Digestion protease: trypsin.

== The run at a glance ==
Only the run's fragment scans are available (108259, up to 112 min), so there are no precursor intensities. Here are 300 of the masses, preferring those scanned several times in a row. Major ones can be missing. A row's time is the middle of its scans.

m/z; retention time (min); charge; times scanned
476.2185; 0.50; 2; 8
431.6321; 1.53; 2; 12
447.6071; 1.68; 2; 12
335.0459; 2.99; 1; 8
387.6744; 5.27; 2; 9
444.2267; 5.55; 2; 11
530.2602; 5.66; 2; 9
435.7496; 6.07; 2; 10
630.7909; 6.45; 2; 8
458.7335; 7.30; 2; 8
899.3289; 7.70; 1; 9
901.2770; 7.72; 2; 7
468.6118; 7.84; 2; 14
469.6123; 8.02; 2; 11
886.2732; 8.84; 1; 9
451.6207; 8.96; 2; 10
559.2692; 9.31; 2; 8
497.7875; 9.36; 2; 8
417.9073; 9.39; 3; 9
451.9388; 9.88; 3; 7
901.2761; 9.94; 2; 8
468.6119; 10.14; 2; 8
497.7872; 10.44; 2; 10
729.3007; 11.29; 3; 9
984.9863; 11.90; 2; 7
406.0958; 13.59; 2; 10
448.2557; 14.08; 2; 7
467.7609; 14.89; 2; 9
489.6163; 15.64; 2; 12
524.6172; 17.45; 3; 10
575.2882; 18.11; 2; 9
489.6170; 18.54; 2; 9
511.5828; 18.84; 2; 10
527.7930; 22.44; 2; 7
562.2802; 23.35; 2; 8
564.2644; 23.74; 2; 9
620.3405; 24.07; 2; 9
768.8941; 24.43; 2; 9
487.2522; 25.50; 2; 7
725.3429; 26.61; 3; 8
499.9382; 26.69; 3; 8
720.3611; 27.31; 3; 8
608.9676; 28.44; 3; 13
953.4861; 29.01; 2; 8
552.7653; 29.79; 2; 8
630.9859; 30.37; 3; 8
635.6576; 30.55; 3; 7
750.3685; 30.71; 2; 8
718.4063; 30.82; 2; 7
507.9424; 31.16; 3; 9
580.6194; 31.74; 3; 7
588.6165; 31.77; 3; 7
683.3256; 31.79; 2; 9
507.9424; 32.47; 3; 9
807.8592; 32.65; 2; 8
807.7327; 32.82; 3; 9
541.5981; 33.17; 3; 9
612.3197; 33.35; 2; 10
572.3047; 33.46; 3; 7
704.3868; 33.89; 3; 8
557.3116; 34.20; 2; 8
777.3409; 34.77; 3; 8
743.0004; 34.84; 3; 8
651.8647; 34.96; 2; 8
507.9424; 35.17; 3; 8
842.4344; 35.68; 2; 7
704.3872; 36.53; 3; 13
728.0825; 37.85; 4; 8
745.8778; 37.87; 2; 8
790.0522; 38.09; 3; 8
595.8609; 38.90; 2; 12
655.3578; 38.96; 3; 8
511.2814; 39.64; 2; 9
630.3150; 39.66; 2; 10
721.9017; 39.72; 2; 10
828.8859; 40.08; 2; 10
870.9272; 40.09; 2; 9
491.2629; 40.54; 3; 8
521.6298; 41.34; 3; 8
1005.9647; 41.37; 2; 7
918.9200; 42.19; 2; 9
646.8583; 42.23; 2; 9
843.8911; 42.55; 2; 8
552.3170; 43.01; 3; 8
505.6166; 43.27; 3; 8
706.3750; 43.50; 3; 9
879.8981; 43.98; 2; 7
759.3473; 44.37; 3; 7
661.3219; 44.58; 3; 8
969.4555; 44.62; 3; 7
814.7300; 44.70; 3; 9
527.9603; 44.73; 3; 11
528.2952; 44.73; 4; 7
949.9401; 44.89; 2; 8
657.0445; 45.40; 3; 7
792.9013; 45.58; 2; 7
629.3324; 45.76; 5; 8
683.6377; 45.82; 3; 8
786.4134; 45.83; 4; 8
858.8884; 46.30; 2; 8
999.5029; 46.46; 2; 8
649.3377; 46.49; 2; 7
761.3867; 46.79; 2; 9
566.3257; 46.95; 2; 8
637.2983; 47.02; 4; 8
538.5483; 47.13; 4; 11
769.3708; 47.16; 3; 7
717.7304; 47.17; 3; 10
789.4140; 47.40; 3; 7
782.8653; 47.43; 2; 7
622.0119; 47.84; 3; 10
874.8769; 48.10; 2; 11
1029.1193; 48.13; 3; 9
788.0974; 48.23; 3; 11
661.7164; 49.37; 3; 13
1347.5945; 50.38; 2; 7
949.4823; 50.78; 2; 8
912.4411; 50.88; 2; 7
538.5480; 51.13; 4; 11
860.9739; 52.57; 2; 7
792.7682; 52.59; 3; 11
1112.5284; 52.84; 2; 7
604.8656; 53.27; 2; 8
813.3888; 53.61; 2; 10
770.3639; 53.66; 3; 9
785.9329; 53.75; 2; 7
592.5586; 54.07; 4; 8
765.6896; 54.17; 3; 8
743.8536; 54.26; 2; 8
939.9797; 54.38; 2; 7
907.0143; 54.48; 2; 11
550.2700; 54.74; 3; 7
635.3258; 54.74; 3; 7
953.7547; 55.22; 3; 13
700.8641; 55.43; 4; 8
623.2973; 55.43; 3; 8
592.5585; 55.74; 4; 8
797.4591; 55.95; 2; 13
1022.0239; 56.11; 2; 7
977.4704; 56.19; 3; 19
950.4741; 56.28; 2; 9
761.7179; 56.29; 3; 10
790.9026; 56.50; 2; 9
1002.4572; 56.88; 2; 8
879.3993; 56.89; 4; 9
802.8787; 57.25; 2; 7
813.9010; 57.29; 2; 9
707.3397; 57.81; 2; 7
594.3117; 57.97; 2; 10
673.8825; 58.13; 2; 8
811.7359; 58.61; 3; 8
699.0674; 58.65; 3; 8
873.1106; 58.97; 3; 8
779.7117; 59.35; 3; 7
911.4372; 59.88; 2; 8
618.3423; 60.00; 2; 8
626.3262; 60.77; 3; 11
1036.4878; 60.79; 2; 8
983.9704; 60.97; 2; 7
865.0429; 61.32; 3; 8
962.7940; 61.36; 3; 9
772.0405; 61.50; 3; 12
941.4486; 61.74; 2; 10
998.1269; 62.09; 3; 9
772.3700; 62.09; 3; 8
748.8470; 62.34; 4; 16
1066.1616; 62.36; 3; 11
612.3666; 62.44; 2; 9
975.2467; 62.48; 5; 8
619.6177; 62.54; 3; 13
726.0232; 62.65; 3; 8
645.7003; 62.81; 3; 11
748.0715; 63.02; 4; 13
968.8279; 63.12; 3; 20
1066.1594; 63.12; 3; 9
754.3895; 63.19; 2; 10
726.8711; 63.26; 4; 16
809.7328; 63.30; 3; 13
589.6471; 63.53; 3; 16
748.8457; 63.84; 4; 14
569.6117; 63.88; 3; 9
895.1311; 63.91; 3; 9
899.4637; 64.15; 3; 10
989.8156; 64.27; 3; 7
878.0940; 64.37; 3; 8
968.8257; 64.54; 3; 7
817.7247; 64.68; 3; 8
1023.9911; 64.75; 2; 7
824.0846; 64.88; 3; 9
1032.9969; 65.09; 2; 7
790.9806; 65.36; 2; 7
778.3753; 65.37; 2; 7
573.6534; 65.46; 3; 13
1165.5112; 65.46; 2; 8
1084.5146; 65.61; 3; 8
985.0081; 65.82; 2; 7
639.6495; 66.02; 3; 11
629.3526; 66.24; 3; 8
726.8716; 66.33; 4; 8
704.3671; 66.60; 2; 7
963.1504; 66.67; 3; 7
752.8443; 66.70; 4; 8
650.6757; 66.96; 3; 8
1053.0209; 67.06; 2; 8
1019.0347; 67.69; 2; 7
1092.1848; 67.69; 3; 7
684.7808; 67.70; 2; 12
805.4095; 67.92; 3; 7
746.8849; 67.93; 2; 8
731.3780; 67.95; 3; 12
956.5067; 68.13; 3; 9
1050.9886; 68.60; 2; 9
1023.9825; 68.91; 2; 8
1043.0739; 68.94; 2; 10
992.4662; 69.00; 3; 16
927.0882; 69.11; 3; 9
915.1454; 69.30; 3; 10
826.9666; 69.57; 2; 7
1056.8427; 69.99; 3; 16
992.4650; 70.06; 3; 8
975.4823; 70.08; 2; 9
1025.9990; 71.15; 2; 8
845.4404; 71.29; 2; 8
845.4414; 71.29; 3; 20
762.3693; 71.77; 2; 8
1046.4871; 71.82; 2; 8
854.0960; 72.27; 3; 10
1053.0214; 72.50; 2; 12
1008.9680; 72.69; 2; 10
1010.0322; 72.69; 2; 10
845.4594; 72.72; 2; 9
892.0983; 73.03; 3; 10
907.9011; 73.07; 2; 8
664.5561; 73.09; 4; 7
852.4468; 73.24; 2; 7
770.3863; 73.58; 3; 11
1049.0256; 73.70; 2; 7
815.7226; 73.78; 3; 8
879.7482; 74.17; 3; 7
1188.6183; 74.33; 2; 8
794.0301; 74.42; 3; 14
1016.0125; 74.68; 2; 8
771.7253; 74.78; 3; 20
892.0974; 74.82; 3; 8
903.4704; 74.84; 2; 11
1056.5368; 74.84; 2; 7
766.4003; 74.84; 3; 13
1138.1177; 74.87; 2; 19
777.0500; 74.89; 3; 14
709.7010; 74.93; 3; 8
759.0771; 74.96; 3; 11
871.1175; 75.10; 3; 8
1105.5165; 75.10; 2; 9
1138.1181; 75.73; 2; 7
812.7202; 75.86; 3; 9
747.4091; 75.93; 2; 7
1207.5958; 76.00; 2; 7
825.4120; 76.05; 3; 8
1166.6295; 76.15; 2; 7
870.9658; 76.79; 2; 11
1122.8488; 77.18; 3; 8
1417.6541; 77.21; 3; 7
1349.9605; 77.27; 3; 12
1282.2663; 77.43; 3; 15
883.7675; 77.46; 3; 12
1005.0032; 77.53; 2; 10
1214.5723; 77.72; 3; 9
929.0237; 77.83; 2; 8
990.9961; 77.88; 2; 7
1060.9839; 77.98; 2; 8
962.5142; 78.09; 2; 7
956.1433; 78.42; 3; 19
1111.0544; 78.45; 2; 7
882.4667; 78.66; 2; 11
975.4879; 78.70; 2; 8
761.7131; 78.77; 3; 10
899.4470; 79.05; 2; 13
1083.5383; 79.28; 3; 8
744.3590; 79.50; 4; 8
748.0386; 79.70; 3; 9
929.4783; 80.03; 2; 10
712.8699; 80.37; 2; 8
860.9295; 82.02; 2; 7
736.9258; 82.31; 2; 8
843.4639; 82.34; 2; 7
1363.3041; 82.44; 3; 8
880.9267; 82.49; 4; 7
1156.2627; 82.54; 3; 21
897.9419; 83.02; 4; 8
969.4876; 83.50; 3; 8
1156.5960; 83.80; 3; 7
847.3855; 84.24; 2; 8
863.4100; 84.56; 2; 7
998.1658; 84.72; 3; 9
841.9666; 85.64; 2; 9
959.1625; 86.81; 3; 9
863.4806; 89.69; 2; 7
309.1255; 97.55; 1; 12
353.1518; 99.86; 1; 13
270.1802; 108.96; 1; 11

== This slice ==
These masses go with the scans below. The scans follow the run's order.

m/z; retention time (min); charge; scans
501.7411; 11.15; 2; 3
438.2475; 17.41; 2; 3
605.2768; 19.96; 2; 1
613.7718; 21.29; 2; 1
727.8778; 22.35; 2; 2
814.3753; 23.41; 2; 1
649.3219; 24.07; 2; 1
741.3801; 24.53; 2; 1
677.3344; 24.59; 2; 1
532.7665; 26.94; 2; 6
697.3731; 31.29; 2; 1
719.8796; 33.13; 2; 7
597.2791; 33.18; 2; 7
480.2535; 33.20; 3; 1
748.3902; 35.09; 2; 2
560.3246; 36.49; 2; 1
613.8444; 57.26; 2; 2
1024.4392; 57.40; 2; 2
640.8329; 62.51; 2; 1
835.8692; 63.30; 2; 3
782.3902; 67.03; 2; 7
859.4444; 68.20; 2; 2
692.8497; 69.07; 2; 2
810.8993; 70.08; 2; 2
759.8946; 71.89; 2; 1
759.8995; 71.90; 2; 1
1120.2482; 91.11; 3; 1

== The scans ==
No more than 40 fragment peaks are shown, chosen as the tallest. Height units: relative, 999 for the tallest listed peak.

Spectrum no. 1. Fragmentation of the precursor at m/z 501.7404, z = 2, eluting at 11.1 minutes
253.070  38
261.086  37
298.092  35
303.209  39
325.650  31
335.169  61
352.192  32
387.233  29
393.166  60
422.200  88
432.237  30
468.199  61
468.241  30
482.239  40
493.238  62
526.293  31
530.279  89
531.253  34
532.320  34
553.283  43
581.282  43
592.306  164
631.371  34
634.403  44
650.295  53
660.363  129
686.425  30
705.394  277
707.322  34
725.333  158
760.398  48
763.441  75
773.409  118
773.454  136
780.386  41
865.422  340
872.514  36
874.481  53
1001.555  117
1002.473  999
Fragment matches:
ion	m/z
b2	298.092
b6-H2O²⁺	325.650
y3	335.169
b3-H2O	393.166
y4	422.200
b4	468.199
precursor-NH3²⁺	493.238
a5	553.283
b5	581.282
y6	592.306
b6-H2O	650.295
y7	705.394
b7-H2O	707.322
b7	725.333
y8	865.422
precursor	1002.473
Suggested sequence: HC[+57.0215]IGLSGMK 99%

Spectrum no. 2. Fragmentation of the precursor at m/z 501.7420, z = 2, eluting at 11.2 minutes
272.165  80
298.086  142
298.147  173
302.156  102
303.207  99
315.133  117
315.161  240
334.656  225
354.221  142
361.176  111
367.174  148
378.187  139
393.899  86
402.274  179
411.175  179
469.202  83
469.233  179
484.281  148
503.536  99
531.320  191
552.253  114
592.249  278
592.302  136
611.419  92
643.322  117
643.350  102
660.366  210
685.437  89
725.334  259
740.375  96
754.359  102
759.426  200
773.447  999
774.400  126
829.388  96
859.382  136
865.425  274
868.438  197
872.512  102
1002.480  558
Same precursor as scan 1 and at about the same time. The peaks in common include that scan's b7, y6 and y8.
Fragment matches:
ion	m/z
b6²⁺	334.656
b3	411.175
y6	592.302
b7	725.334
y8	865.425
Suggested sequence: HC[+57.0215]IGLSGMK 95%

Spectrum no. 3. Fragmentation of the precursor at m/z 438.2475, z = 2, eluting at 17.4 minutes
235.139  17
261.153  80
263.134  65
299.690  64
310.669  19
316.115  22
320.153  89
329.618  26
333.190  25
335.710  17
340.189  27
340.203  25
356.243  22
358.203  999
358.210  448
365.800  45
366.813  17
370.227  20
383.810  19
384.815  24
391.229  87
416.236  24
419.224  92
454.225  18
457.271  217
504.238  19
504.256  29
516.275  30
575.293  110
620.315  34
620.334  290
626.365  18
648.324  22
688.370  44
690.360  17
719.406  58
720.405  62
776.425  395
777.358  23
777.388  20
Fragment matches:
ion	m/z
int(VY-CO)	235.139
y3	261.153
int(VY)	263.134
y6²⁺	310.669
y4	358.210
a4	391.229
b4	419.224
y5	457.271
y6	620.334
y7	719.406
y8	776.425
Suggested sequence: VGVYVPGGK 99%

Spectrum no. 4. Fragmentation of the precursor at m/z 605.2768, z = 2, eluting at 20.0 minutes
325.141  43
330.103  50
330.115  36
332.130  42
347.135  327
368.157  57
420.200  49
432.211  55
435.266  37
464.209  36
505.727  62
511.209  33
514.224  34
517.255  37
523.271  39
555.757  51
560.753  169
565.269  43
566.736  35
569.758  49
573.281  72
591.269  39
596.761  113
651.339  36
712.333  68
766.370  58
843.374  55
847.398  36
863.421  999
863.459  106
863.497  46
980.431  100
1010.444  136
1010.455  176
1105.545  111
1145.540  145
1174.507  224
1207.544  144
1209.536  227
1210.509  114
Fragment matches:
ion	m/z
b3-NH3	330.115
b3	347.135
y7²⁺	432.211
y3	435.266
y8²⁺	505.727
y9-H2O²⁺	560.753
y9²⁺	569.758
precursor-CH4SO²⁺	573.281
precursor-NH3²⁺	596.761
y5	651.339
y6	766.370
y7	863.421
y8	1010.455
Suggested sequence: AQM[+15.9949]PDSEFIR 99%

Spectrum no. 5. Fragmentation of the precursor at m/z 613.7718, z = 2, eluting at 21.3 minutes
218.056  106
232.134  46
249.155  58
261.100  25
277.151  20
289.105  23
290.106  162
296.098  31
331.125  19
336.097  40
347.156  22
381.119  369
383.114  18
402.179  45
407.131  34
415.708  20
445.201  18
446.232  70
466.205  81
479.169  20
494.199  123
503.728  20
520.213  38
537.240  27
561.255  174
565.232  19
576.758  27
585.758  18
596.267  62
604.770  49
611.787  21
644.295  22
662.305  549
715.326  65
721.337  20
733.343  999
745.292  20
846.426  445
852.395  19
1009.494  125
Fragment matches:
ion	m/z
b2	218.056
y2	232.134
int(YL-CO)	249.155
int(YL)	277.151
b3	381.119
y4	446.232
a4	466.205
b4	494.199
y5	561.255
b5	565.232
precursor-H2O²⁺	604.770
y6-H2O	644.295
y6	662.305
y7-H2O	715.326
y7	733.343
y8	846.426
y9	1009.494
Suggested sequence: GC[+57.0215]YLATDVDGR 99%

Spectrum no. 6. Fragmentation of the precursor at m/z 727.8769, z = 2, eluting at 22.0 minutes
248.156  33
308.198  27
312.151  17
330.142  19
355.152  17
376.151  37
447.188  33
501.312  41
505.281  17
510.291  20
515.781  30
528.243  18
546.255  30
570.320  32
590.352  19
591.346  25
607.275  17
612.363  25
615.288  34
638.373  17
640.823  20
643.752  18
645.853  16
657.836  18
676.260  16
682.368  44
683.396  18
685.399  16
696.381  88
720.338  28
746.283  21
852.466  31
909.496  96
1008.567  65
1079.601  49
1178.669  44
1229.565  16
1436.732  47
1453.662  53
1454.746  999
Fragment matches:
ion	m/z
b3-CH4SO	312.151
b3	376.151
b4	447.188
y4	510.291
b5-H2O	528.243
b5	546.255
y5-H2O	591.346
y8	909.496
y9	1008.567
y10	1079.601
y11	1178.669
precursor	1454.746
Suggested sequence: M[+15.9949]EVAVGDKVIYSK 99%

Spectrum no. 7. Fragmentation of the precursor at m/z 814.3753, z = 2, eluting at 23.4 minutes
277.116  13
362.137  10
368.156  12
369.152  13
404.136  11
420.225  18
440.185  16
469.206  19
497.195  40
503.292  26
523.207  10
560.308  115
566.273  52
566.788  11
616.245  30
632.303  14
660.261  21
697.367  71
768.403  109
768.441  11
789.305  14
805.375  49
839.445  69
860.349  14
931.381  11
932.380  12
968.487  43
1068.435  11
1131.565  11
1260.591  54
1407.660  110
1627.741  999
Fragment matches:
ion	m/z
int(FE)	277.116
b3	368.156
y8²⁺	420.225
a4	469.206
b4	497.195
y4	503.292
y5	560.308
y10²⁺	566.273
b5	660.261
y6	697.367
y7	768.403
b6	789.305
precursor-H2O²⁺	805.375
y8	839.445
b7	860.349
b8	931.381
b8 iso1	932.380
y9	968.487
b9	1068.435
y10	1131.565
y11	1260.591
y12	1407.660
precursor	1627.741
Suggested sequence: GYFEYEAAHGTVQR 99%

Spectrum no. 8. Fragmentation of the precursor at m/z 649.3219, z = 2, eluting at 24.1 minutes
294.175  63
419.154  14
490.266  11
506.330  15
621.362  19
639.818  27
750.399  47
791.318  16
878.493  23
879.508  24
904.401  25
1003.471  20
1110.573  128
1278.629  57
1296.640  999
Fragment matches:
ion	m/z
y2	294.175
b4	419.154
y4	506.330
y5	621.362
precursor-H2O²⁺	639.818
y6	750.399
b7	791.318
y7	878.493
b8	904.401
b9	1003.471
y9	1110.573
precursor	1296.640
Suggested sequence: GEMTKEDLVFK with an M+1 precursor 99%

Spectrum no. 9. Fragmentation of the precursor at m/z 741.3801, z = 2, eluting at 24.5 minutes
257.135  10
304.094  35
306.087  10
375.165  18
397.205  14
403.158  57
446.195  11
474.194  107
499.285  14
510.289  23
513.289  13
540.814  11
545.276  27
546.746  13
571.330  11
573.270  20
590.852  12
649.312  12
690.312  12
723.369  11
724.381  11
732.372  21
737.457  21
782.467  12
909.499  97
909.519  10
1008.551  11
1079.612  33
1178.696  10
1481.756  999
Against scan 6, this peptide measures about 27.01 Da heavier. Recurring here: scan 6's y4, y8, y9 and y10. Moved by the same mass: that scan's b3 to 403.158, b4 to 474.194, b5 to 573.270.
Fragment matches:
ion	m/z
b2	304.094
a3	375.165
y3	397.205
b3	403.158
b4	474.194
y4	510.289
b5	573.270
precursor-H2O²⁺	732.372
y6	737.457
y8	909.499
y9	1008.551
y10	1079.612
y11	1178.696
precursor	1481.756
Suggested sequence: [+43.0058]-MEVAVGDKVIYSK 85%; or other 15%

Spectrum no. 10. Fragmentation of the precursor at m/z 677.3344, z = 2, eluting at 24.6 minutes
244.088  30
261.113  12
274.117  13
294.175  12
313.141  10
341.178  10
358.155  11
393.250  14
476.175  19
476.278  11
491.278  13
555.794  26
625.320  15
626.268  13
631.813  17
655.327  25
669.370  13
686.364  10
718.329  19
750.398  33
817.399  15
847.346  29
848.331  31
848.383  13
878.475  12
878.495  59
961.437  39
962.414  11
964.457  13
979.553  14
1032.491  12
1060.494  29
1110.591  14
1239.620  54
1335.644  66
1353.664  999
Fragment matches:
ion	m/z
b2	244.088
b6-H2O²⁺	358.155
y3	393.250
b4	476.175
y9²⁺	555.794
y6	750.398
b7	848.331
y7	878.495
b8	961.437
y8	979.553
b9	1060.494
y9	1110.591
y10	1239.620
precursor	1353.664
Suggested sequence: [+57.0215]-GEMTKEDLVFK 80%; or other 20%

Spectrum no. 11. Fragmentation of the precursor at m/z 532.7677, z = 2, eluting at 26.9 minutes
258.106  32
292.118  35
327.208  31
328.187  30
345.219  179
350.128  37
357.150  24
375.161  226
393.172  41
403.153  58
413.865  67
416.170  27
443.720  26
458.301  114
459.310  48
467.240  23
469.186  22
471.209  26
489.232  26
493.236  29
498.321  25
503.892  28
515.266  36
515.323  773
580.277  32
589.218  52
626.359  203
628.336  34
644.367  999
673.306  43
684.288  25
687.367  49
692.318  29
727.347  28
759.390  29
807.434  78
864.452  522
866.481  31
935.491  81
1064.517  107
Fragment matches:
ion	m/z
b3	258.106
y3	345.219
b4-H2O	403.153
y4	458.301
y5	515.323
b6-H2O	589.218
y6-H2O	626.359
y6	644.367
y7	807.434
y8	864.452
y9	935.491
Suggested sequence: EAGYEGIGLR 99%

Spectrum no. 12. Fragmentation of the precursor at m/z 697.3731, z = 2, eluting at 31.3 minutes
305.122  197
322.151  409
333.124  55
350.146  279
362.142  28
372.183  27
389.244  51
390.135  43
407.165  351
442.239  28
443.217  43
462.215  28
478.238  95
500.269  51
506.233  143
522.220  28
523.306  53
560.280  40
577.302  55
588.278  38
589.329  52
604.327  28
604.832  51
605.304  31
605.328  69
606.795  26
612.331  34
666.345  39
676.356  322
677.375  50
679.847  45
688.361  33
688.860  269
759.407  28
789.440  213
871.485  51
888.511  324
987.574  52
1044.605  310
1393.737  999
Fragment matches:
ion	m/z
a2	322.151
b2	350.146
int(ENK)	372.183
y3	389.244
b3	407.165
a4	478.238
y4-H2O	500.269
b4	506.233
y5	589.329
y11²⁺	604.327
b5	605.304
y6	676.356
precursor-H2O²⁺	688.361
precursor-NH3²⁺	688.860
y7	789.440
y8-NH3	871.485
y8	888.511
y9	987.574
y10	1044.605
precursor	1393.737
Suggested sequence: WYGVVLSAENKK 99%

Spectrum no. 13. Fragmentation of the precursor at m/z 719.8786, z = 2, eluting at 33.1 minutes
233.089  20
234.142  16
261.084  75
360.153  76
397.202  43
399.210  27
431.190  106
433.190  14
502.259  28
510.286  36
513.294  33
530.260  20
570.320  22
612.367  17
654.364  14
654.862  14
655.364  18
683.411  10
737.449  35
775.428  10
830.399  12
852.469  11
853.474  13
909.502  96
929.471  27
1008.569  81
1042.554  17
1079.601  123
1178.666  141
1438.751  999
Against scan 6, this peptide measures about 16.00 Da lighter. Recurring here: scan 6's y4, y8, y9, y10 and y11. Shifted by that mass: scan 6's b3 to 360.153, b4 to 431.190, b5 to 530.260.
Fragment matches:
ion	m/z
a2	233.089
y2	234.142
b2	261.084
b3	360.153
y3	397.202
b4	431.190
y4	510.286
b5	530.260
y12²⁺	654.364
y12²⁺ iso1	654.862
y12²⁺ iso2	655.364
y6	737.449
b8	830.399
y7	852.469
y8	909.502
b9	929.471
y9	1008.569
b10	1042.554
y10	1079.601
y11	1178.666
precursor	1438.751
Suggested sequence: MEVAVGDKVIYSK 99%

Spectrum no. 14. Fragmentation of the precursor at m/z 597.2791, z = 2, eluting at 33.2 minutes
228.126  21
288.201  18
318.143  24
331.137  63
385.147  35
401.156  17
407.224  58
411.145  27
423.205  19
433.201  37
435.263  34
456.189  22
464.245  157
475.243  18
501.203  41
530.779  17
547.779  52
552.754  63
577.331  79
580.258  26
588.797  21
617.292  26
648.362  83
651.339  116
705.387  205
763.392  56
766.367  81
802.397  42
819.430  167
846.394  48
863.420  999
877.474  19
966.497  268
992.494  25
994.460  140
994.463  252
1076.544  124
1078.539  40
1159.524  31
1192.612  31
Relative to scan 4, this peptide measures about 16.00 Da lighter. Shared peaks include scan 4's y3, y5, y6 and y7. Moved by the same mass: scan 4's b3 to 331.137, y8 to 994.463.
Fragment matches:
ion	m/z
y2	288.201
b3	331.137
y7-H2O²⁺	423.205
y3	435.263
y9-H2O²⁺	552.754
y5	651.339
y6	766.367
y7-NH3	846.394
y7	863.420
y8	994.463
Suggested sequence: AQMPDSEFIR 99%

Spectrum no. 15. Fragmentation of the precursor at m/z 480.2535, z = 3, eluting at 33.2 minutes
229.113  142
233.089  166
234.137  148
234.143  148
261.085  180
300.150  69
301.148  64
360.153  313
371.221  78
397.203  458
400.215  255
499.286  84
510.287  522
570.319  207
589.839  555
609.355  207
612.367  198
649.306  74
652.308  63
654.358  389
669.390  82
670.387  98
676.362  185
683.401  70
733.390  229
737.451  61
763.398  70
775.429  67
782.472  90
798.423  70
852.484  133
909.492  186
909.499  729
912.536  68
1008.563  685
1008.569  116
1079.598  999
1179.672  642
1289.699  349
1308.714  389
Same neutral mass as scan 13, in a different charge state and at about the same time. Shared peaks include that scan's y3, y4, y6, y7, y8, y9, y10 and y12²⁺.
Fragment matches:
ion	m/z
a2	233.089
y2	234.143
b2	261.085
int(EVA)	300.150
int(GDK)	301.148
b3	360.153
y3	397.203
int(VGDK)	400.215
y4	510.287
y11²⁺	589.839
y5	609.355
y12²⁺	654.358
y6	737.451
y7	852.484
y8	909.499
y9	1008.569
y10	1079.598
y12-H2O	1289.699
Suggested sequence: MEVAVGDKVIYSK 99%

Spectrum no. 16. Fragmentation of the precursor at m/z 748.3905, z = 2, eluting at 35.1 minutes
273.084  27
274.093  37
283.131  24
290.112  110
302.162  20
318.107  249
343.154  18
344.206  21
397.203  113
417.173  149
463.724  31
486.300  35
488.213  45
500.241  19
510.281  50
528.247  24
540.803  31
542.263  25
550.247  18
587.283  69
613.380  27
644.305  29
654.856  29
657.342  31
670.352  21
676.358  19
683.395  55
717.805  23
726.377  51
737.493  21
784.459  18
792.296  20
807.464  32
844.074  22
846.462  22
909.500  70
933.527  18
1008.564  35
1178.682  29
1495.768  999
Against scan 13, the neutral mass is about 57.02 Da heavier. The peaks in common include that scan's y3, y4, y8, y9 and y11. Shifted by that mass: scan 13's b2 to 318.107, b3 to 417.173, b4 to 488.213, b5 to 587.283.
Fragment matches:
ion	m/z
a2	290.112
b2	318.107
y3	397.203
b3	417.173
b4	488.213
y4	510.281
b5	587.283
b6	644.305
y8	909.500
y9	1008.564
y11	1178.682
precursor	1495.768
Suggested sequence: [+57.0215]-MEVAVGDKVIYSK 65%; or M[+57.0215]EVAVGDKVIYSK 5%; or other 30%

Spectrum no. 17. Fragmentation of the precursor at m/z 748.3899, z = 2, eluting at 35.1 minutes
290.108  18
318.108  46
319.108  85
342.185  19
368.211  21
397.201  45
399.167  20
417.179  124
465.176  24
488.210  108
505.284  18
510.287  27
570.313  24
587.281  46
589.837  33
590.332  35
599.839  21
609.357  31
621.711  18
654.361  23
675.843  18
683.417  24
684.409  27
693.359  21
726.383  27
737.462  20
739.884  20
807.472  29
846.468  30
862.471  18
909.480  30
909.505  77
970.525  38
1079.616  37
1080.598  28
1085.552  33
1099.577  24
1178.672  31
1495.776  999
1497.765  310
Against scan 13, this peptide measures about 57.02 Da heavier. The peaks in common include scan 13's y3, y4, y6, y8, y10, y11 and y12²⁺. Moved by the same mass: scan 13's b2 to 318.108, b3 to 417.179, b4 to 488.210, b5 to 587.281, b10 to 1099.577.
Fragment matches:
ion	m/z
b2	318.108
y3	397.201
b3-H2O	399.167
b3	417.179
b4	488.210
y4	510.287
b5	587.281
y11²⁺	589.837
y5	609.357
y12²⁺	654.361
y6	737.462
precursor-NH3²⁺	739.884
y8	909.505
y10	1079.616
b10	1099.577
y11	1178.672
precursor	1495.776
Suggested sequence: [+57.0215]-MEVAVGDKVIYSK 80%; or M[+57.0215]EVAVGDKVIYSK 5%

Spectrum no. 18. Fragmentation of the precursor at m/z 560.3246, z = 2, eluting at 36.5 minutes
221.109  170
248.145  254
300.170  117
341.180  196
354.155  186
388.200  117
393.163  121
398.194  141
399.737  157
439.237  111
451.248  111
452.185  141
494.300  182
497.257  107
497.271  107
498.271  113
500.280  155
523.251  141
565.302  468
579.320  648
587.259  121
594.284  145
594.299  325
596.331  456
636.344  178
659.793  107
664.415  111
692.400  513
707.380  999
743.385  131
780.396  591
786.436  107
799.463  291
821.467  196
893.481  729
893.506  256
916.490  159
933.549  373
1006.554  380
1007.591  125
Fragment matches:
ion	m/z
y6	565.302
b6	692.400
y8	780.396
y9	893.481
b9	933.549
y10	1006.554
Suggested sequence: ILLSQHIGAPA 99%

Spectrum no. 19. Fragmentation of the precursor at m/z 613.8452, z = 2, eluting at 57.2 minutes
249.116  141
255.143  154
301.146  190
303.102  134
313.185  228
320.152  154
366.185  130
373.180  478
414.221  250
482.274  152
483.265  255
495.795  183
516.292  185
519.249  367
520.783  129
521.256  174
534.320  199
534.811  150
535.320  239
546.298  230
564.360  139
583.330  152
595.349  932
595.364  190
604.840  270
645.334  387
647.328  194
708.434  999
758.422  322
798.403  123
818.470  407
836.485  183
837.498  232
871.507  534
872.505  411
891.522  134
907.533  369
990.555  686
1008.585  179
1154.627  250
Fragment matches:
ion	m/z
y2	255.143
int(TAQ)	301.146
int(AQI)	313.185
b3	320.152
b4-H2O	373.180
y4	482.274
y9-H2O²⁺	495.795
b5	519.249
b10-H2O²⁺	546.298
y5	595.349
precursor-H2O²⁺	604.840
y6	708.434
y7	836.485
y8	907.533
y9-H2O	990.555
y9	1008.585
Suggested sequence: AFTAQIIINHV 99%

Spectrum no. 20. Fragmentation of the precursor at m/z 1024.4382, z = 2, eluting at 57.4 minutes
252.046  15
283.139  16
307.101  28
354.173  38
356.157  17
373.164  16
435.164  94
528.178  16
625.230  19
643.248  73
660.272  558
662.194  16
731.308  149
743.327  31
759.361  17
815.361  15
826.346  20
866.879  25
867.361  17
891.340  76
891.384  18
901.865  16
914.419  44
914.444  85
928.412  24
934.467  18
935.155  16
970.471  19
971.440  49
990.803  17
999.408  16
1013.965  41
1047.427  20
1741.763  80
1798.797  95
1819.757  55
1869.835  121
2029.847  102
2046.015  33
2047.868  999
Fragment matches:
ion	m/z
y3	307.101
int(PQQ)	354.173
b4	373.164
y4	435.164
y6-NH3	643.248
y6	660.272
y7	731.308
b14²⁺	743.327
b8	815.361
y8	891.340
b17-NH3²⁺	891.384
y17-NH3²⁺	901.865
b9	914.444
b10	971.440
b16	1741.763
b17	1798.797
y17	1819.757
b18	1869.835
precursor	2047.868
Suggested sequence: DISGFTHGVGWC[+57.0215]APQQGAC[+57.0215] 99%

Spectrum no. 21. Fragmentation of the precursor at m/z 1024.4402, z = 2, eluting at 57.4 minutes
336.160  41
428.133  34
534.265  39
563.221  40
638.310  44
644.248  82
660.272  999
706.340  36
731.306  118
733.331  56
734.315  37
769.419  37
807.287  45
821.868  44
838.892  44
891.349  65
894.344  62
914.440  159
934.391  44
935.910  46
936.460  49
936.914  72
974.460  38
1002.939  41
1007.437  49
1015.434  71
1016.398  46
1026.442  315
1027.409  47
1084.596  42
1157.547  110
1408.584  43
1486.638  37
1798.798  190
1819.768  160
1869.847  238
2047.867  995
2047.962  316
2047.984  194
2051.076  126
The same precursor as scan 20 and at about the same time. Shared peaks include that scan's b9, b17, b18, y6, y7, y8 and y17.
Fragment matches:
ion	m/z
y5	563.221
y6	660.272
y7	731.306
b14-H2O²⁺	734.315
y8	891.349
b9	914.440
precursor-H2O²⁺	1015.434
b11	1157.547
b17	1798.798
y17	1819.768
b18	1869.847
precursor	2047.867
Suggested sequence: DISGFTHGVGWC[+57.0215]APQQGAC[+57.0215] 90%

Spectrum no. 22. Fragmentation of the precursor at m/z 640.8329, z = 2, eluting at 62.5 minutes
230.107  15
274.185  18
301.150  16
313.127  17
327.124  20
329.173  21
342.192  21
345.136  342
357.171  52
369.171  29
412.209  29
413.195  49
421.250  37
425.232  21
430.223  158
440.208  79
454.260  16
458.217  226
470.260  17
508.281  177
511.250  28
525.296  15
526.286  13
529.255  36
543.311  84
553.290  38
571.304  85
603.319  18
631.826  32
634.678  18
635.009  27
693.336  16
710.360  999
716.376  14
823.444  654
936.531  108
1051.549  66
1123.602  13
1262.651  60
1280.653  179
Fragment matches: none made
Suggested sequence: none found

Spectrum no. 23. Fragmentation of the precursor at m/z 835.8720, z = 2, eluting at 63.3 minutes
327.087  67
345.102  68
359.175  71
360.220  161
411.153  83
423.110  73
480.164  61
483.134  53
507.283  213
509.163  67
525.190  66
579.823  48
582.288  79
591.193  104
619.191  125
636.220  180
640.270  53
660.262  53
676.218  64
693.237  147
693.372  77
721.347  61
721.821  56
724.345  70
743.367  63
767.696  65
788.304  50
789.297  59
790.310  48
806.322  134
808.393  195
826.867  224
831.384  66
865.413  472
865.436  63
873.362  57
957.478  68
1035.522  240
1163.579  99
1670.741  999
Fragment matches:
ion	m/z
b3-H2O	327.087
b3	345.102
y3	360.220
y4	507.283
y10²⁺	582.288
b5-NH3	619.191
b5	636.220
b6-NH3	676.218
b6	693.237
y5	693.372
y12²⁺	721.347
b7-H2O	788.304
b7-NH3	789.297
b7	806.322
y6	808.393
precursor-H2O²⁺	826.867
y7	865.413
y9	1035.522
y10	1163.579
precursor	1670.741
Suggested sequence: NDDYQGLGDWFVNK 99%

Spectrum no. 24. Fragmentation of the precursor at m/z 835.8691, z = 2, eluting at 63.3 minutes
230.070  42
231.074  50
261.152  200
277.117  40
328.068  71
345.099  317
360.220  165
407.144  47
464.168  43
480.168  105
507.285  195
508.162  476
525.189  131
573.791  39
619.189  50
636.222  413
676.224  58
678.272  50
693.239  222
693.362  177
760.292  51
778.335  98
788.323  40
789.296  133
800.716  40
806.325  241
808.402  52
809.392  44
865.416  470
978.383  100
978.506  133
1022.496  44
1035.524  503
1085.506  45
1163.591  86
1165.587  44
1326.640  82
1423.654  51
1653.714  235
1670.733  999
Same precursor as scan 23 and at about the same time. The peaks in common include scan 23's b7, y3, y4, y5, y6, y7, y9 and y10.
Fragment matches:
ion	m/z
y2	261.152
b3	345.099
y3	360.220
a4	480.168
y4	507.285
b4	508.162
y10-NH3²⁺	573.791
b5-NH3	619.189
b5	636.222
b6-NH3	676.224
b6	693.239
y5	693.362
a7	778.335
b7-H2O	788.323
b7-NH3	789.296
b7	806.325
y6	808.402
y7	865.416
b9	978.383
y8	978.506
y9	1035.524
y10	1163.591
y11	1326.640
y12-H2O	1423.654
precursor	1670.733
Suggested sequence: NDDYQGLGDWFVNK 99%

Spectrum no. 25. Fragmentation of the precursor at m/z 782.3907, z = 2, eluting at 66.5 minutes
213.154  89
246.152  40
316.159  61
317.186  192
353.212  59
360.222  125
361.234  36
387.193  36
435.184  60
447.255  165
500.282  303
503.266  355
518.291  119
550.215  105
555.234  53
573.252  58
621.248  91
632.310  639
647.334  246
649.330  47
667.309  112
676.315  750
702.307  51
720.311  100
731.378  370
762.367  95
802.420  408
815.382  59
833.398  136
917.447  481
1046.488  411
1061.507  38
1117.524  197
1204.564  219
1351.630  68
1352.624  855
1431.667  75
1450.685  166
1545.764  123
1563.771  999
Fragment matches:
ion	m/z
y2	246.152
y3	317.186
b3	360.222
int(FSAE)	435.184
b4	447.255
b5-H2O	500.282
y4	503.266
b5	518.291
y5	632.310
b6	647.334
y12-H2O²⁺	667.309
y12²⁺	676.315
y6	731.378
b7	762.367
y7	802.420
b8-H2O	815.382
b8	833.398
y8	917.447
y9	1046.488
b10	1061.507
y10	1117.524
y11	1204.564
y12	1351.630
y13	1450.685
precursor	1563.771
Suggested sequence: IVFSAEDAVEWAAR 99%

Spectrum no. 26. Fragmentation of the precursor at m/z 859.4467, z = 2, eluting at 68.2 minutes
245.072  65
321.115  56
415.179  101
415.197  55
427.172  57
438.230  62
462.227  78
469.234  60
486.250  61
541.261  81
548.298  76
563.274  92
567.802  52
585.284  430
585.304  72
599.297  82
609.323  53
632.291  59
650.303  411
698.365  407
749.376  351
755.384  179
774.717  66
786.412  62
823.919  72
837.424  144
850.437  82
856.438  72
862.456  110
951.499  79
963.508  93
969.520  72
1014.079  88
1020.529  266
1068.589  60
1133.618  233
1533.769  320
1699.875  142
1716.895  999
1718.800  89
Fragment matches:
ion	m/z
int(GDEI)	415.179
b5-H2O	438.230
y4	462.227
y5	563.274
b6	585.284
y6-H2O	632.291
y6	650.303
b7	698.365
y7	749.376
b8	755.384
y16²⁺	823.919
precursor-H2O²⁺	850.437
b9	856.438
y8	862.456
b10-H2O	951.499
y9	963.508
b10	969.520
y10	1020.529
b11	1068.589
y11	1133.618
y15	1533.769
Suggested sequence: ALVGDEIGTLVSTAESR 99%

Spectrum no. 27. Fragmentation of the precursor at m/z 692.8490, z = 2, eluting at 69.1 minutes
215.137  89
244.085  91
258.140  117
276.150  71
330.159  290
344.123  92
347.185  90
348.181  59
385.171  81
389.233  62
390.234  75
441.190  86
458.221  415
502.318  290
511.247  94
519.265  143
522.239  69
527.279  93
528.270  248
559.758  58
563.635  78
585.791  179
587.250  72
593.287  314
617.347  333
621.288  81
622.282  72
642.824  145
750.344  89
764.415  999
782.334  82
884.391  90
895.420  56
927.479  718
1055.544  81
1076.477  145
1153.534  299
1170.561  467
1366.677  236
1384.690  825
Fragment matches:
ion	m/z
b2	215.137
y2-H2O	258.140
y2	276.150
b3	330.159
y3	389.233
b4-NH3	441.190
b4	458.221
y4	502.318
y8-H2O²⁺	519.265
y8²⁺	528.270
y9²⁺	585.791
a5	593.287
y5	617.347
b5	621.288
b6-H2O	750.344
y6	764.415
y7	927.479
y8	1055.544
y9-NH3	1153.534
y9	1170.561
precursor	1384.690
Suggested sequence: TLDQYFDLIEK 99%

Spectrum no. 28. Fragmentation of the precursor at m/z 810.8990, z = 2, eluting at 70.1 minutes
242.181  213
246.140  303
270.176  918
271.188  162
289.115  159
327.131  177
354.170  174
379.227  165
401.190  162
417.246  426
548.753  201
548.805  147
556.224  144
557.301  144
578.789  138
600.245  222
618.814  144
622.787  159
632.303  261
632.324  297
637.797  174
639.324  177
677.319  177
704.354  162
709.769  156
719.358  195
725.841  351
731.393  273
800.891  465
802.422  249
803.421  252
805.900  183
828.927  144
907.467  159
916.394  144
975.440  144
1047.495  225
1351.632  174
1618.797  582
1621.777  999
Relative to scan 25, this peptide measures about 57.02 Da heavier. Recurring here: scan 25's y5, y6, y7 and y12. Moved by the same mass: scan 25's b3 to 417.246, b6 to 704.354.
Fragment matches:
ion	m/z
b3	417.246
b5-H2O	557.301
y5	632.324
b6	704.354
y13²⁺	725.841
y6	731.393
y7	802.422
y7 iso1	803.421
y12	1351.632
Suggested sequence: [+57.0215]-IVFSAEDAVEWAAR 90%

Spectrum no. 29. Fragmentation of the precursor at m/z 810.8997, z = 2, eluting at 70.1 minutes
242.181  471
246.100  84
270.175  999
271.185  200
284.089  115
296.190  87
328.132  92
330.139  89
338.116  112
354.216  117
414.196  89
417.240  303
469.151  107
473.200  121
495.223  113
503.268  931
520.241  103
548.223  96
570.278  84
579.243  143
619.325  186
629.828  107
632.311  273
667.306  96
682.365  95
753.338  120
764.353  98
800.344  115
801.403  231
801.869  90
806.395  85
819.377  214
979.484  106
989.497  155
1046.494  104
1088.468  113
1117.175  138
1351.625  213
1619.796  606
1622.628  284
Fragment matches:
ion	m/z
y4	503.268
y5	632.311
y12-H2O²⁺	667.306
b7	819.377
b9	989.497
y9	1046.494
y12	1351.625
Suggested sequence: [+57.0215]-IVFSAEDAVEWAAR 40%; or other 60%

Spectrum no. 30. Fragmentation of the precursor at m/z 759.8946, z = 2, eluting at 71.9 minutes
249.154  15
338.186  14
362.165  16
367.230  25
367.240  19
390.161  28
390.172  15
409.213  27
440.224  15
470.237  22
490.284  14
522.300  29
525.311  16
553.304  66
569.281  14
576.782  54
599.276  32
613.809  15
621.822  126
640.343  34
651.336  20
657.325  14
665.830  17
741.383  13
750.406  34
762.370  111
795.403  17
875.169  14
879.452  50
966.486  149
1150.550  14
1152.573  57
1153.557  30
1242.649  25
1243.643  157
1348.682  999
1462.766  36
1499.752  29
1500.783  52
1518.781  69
Fragment matches:
ion	m/z
y2	338.186
b4	367.230
y3	409.213
y7²⁺	440.224
int(PVWS)	470.237
y4	522.300
a5	525.311
b5	553.304
y9²⁺	576.782
int(PVWSE)	599.276
b6	640.343
y5	651.336
y11-H2O²⁺	665.830
y6	750.406
y7	879.452
y8	966.486
y9	1152.573
y11	1348.682
precursor	1518.781
Suggested sequence: GLPVWSEVELAYR 99%

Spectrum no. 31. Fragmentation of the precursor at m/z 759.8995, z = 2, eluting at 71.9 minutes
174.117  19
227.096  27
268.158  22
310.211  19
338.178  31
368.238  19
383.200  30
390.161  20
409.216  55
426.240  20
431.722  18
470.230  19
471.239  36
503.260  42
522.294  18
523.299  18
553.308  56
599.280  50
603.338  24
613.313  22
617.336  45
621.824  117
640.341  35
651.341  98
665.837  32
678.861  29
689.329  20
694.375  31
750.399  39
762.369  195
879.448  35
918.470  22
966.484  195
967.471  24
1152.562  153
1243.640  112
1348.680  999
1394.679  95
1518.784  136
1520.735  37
The same precursor as scan 30 and at about the same time. Recurring here: scan 30's y3, y4, y5, y6, y7, y8, y9 and y11.
Fragment matches:
ion	m/z
int(LPV)	310.211
y2	338.178
y3	409.216
y7-NH3²⁺	431.722
int(EVEL)	471.239
y4	522.294
b5	553.308
int(PVWSE)	599.280
b6	640.341
y5	651.341
y11-H2O²⁺	665.837
y6	750.399
y7	879.448
y8	966.484
y9	1152.562
y11	1348.680
precursor	1518.784
Suggested sequence: GLPVWSEVELAYR 99%

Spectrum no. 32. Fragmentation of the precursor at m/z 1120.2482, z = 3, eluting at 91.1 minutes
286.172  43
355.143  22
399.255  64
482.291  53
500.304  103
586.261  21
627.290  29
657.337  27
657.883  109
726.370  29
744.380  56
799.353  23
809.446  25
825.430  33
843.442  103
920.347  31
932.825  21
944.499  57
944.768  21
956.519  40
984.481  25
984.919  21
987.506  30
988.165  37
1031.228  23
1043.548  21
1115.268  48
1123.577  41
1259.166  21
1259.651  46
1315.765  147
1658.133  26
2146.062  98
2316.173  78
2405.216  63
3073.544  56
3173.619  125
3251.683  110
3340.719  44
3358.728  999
Fragment matches:
ion	m/z
b3	286.172
b4	399.255
b5-H2O	482.291
b5	500.304
y12²⁺	657.883
b7-H2O	726.370
b7	744.380
b8-H2O	825.430
b8	843.442
y17²⁺	944.499
b9	956.519
b10	1043.548
y19	2146.062
y21	2316.173
y28	3073.544
precursor	3358.728
Suggested sequence: SVVITDEVISAVEEC[+57.0215]NDLAPLHNPANLIGIR 90%

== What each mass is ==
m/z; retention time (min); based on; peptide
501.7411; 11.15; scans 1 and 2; HC[+57.0215]IGLSGMK
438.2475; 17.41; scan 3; VGVYVPGGK
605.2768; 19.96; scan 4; AQM[+15.9949]PDSEFIR
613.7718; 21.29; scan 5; GC[+57.0215]YLATDVDGR
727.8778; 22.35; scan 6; M[+15.9949]EVAVGDKVIYSK
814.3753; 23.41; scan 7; GYFEYEAAHGTVQR
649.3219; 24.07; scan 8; GEMTKEDLVFK with an M+1 precursor
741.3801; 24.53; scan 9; [+43.0058]-MEVAVGDKVIYSK
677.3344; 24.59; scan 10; [+57.0215]-GEMTKEDLVFK (uncertain)
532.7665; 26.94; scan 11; EAGYEGIGLR
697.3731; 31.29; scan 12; WYGVVLSAENKK
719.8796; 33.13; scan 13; MEVAVGDKVIYSK
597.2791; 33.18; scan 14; AQMPDSEFIR
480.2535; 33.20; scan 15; MEVAVGDKVIYSK
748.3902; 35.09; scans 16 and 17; [+57.0215]-MEVAVGDKVIYSK (site uncertain)
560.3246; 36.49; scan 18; ILLSQHIGAPA
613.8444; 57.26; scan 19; AFTAQIIINHV
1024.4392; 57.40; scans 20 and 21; DISGFTHGVGWC[+57.0215]APQQGAC[+57.0215]
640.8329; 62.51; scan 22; unknown
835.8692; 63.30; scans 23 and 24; NDDYQGLGDWFVNK
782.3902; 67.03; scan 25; IVFSAEDAVEWAAR
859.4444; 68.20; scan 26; ALVGDEIGTLVSTAESR
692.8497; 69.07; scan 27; TLDQYFDLIEK
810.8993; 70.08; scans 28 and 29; [+57.0215]-IVFSAEDAVEWAAR
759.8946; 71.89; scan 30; GLPVWSEVELAYR
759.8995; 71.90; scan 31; GLPVWSEVELAYR
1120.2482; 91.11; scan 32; SVVITDEVISAVEEC[+57.0215]NDLAPLHNPANLIGIR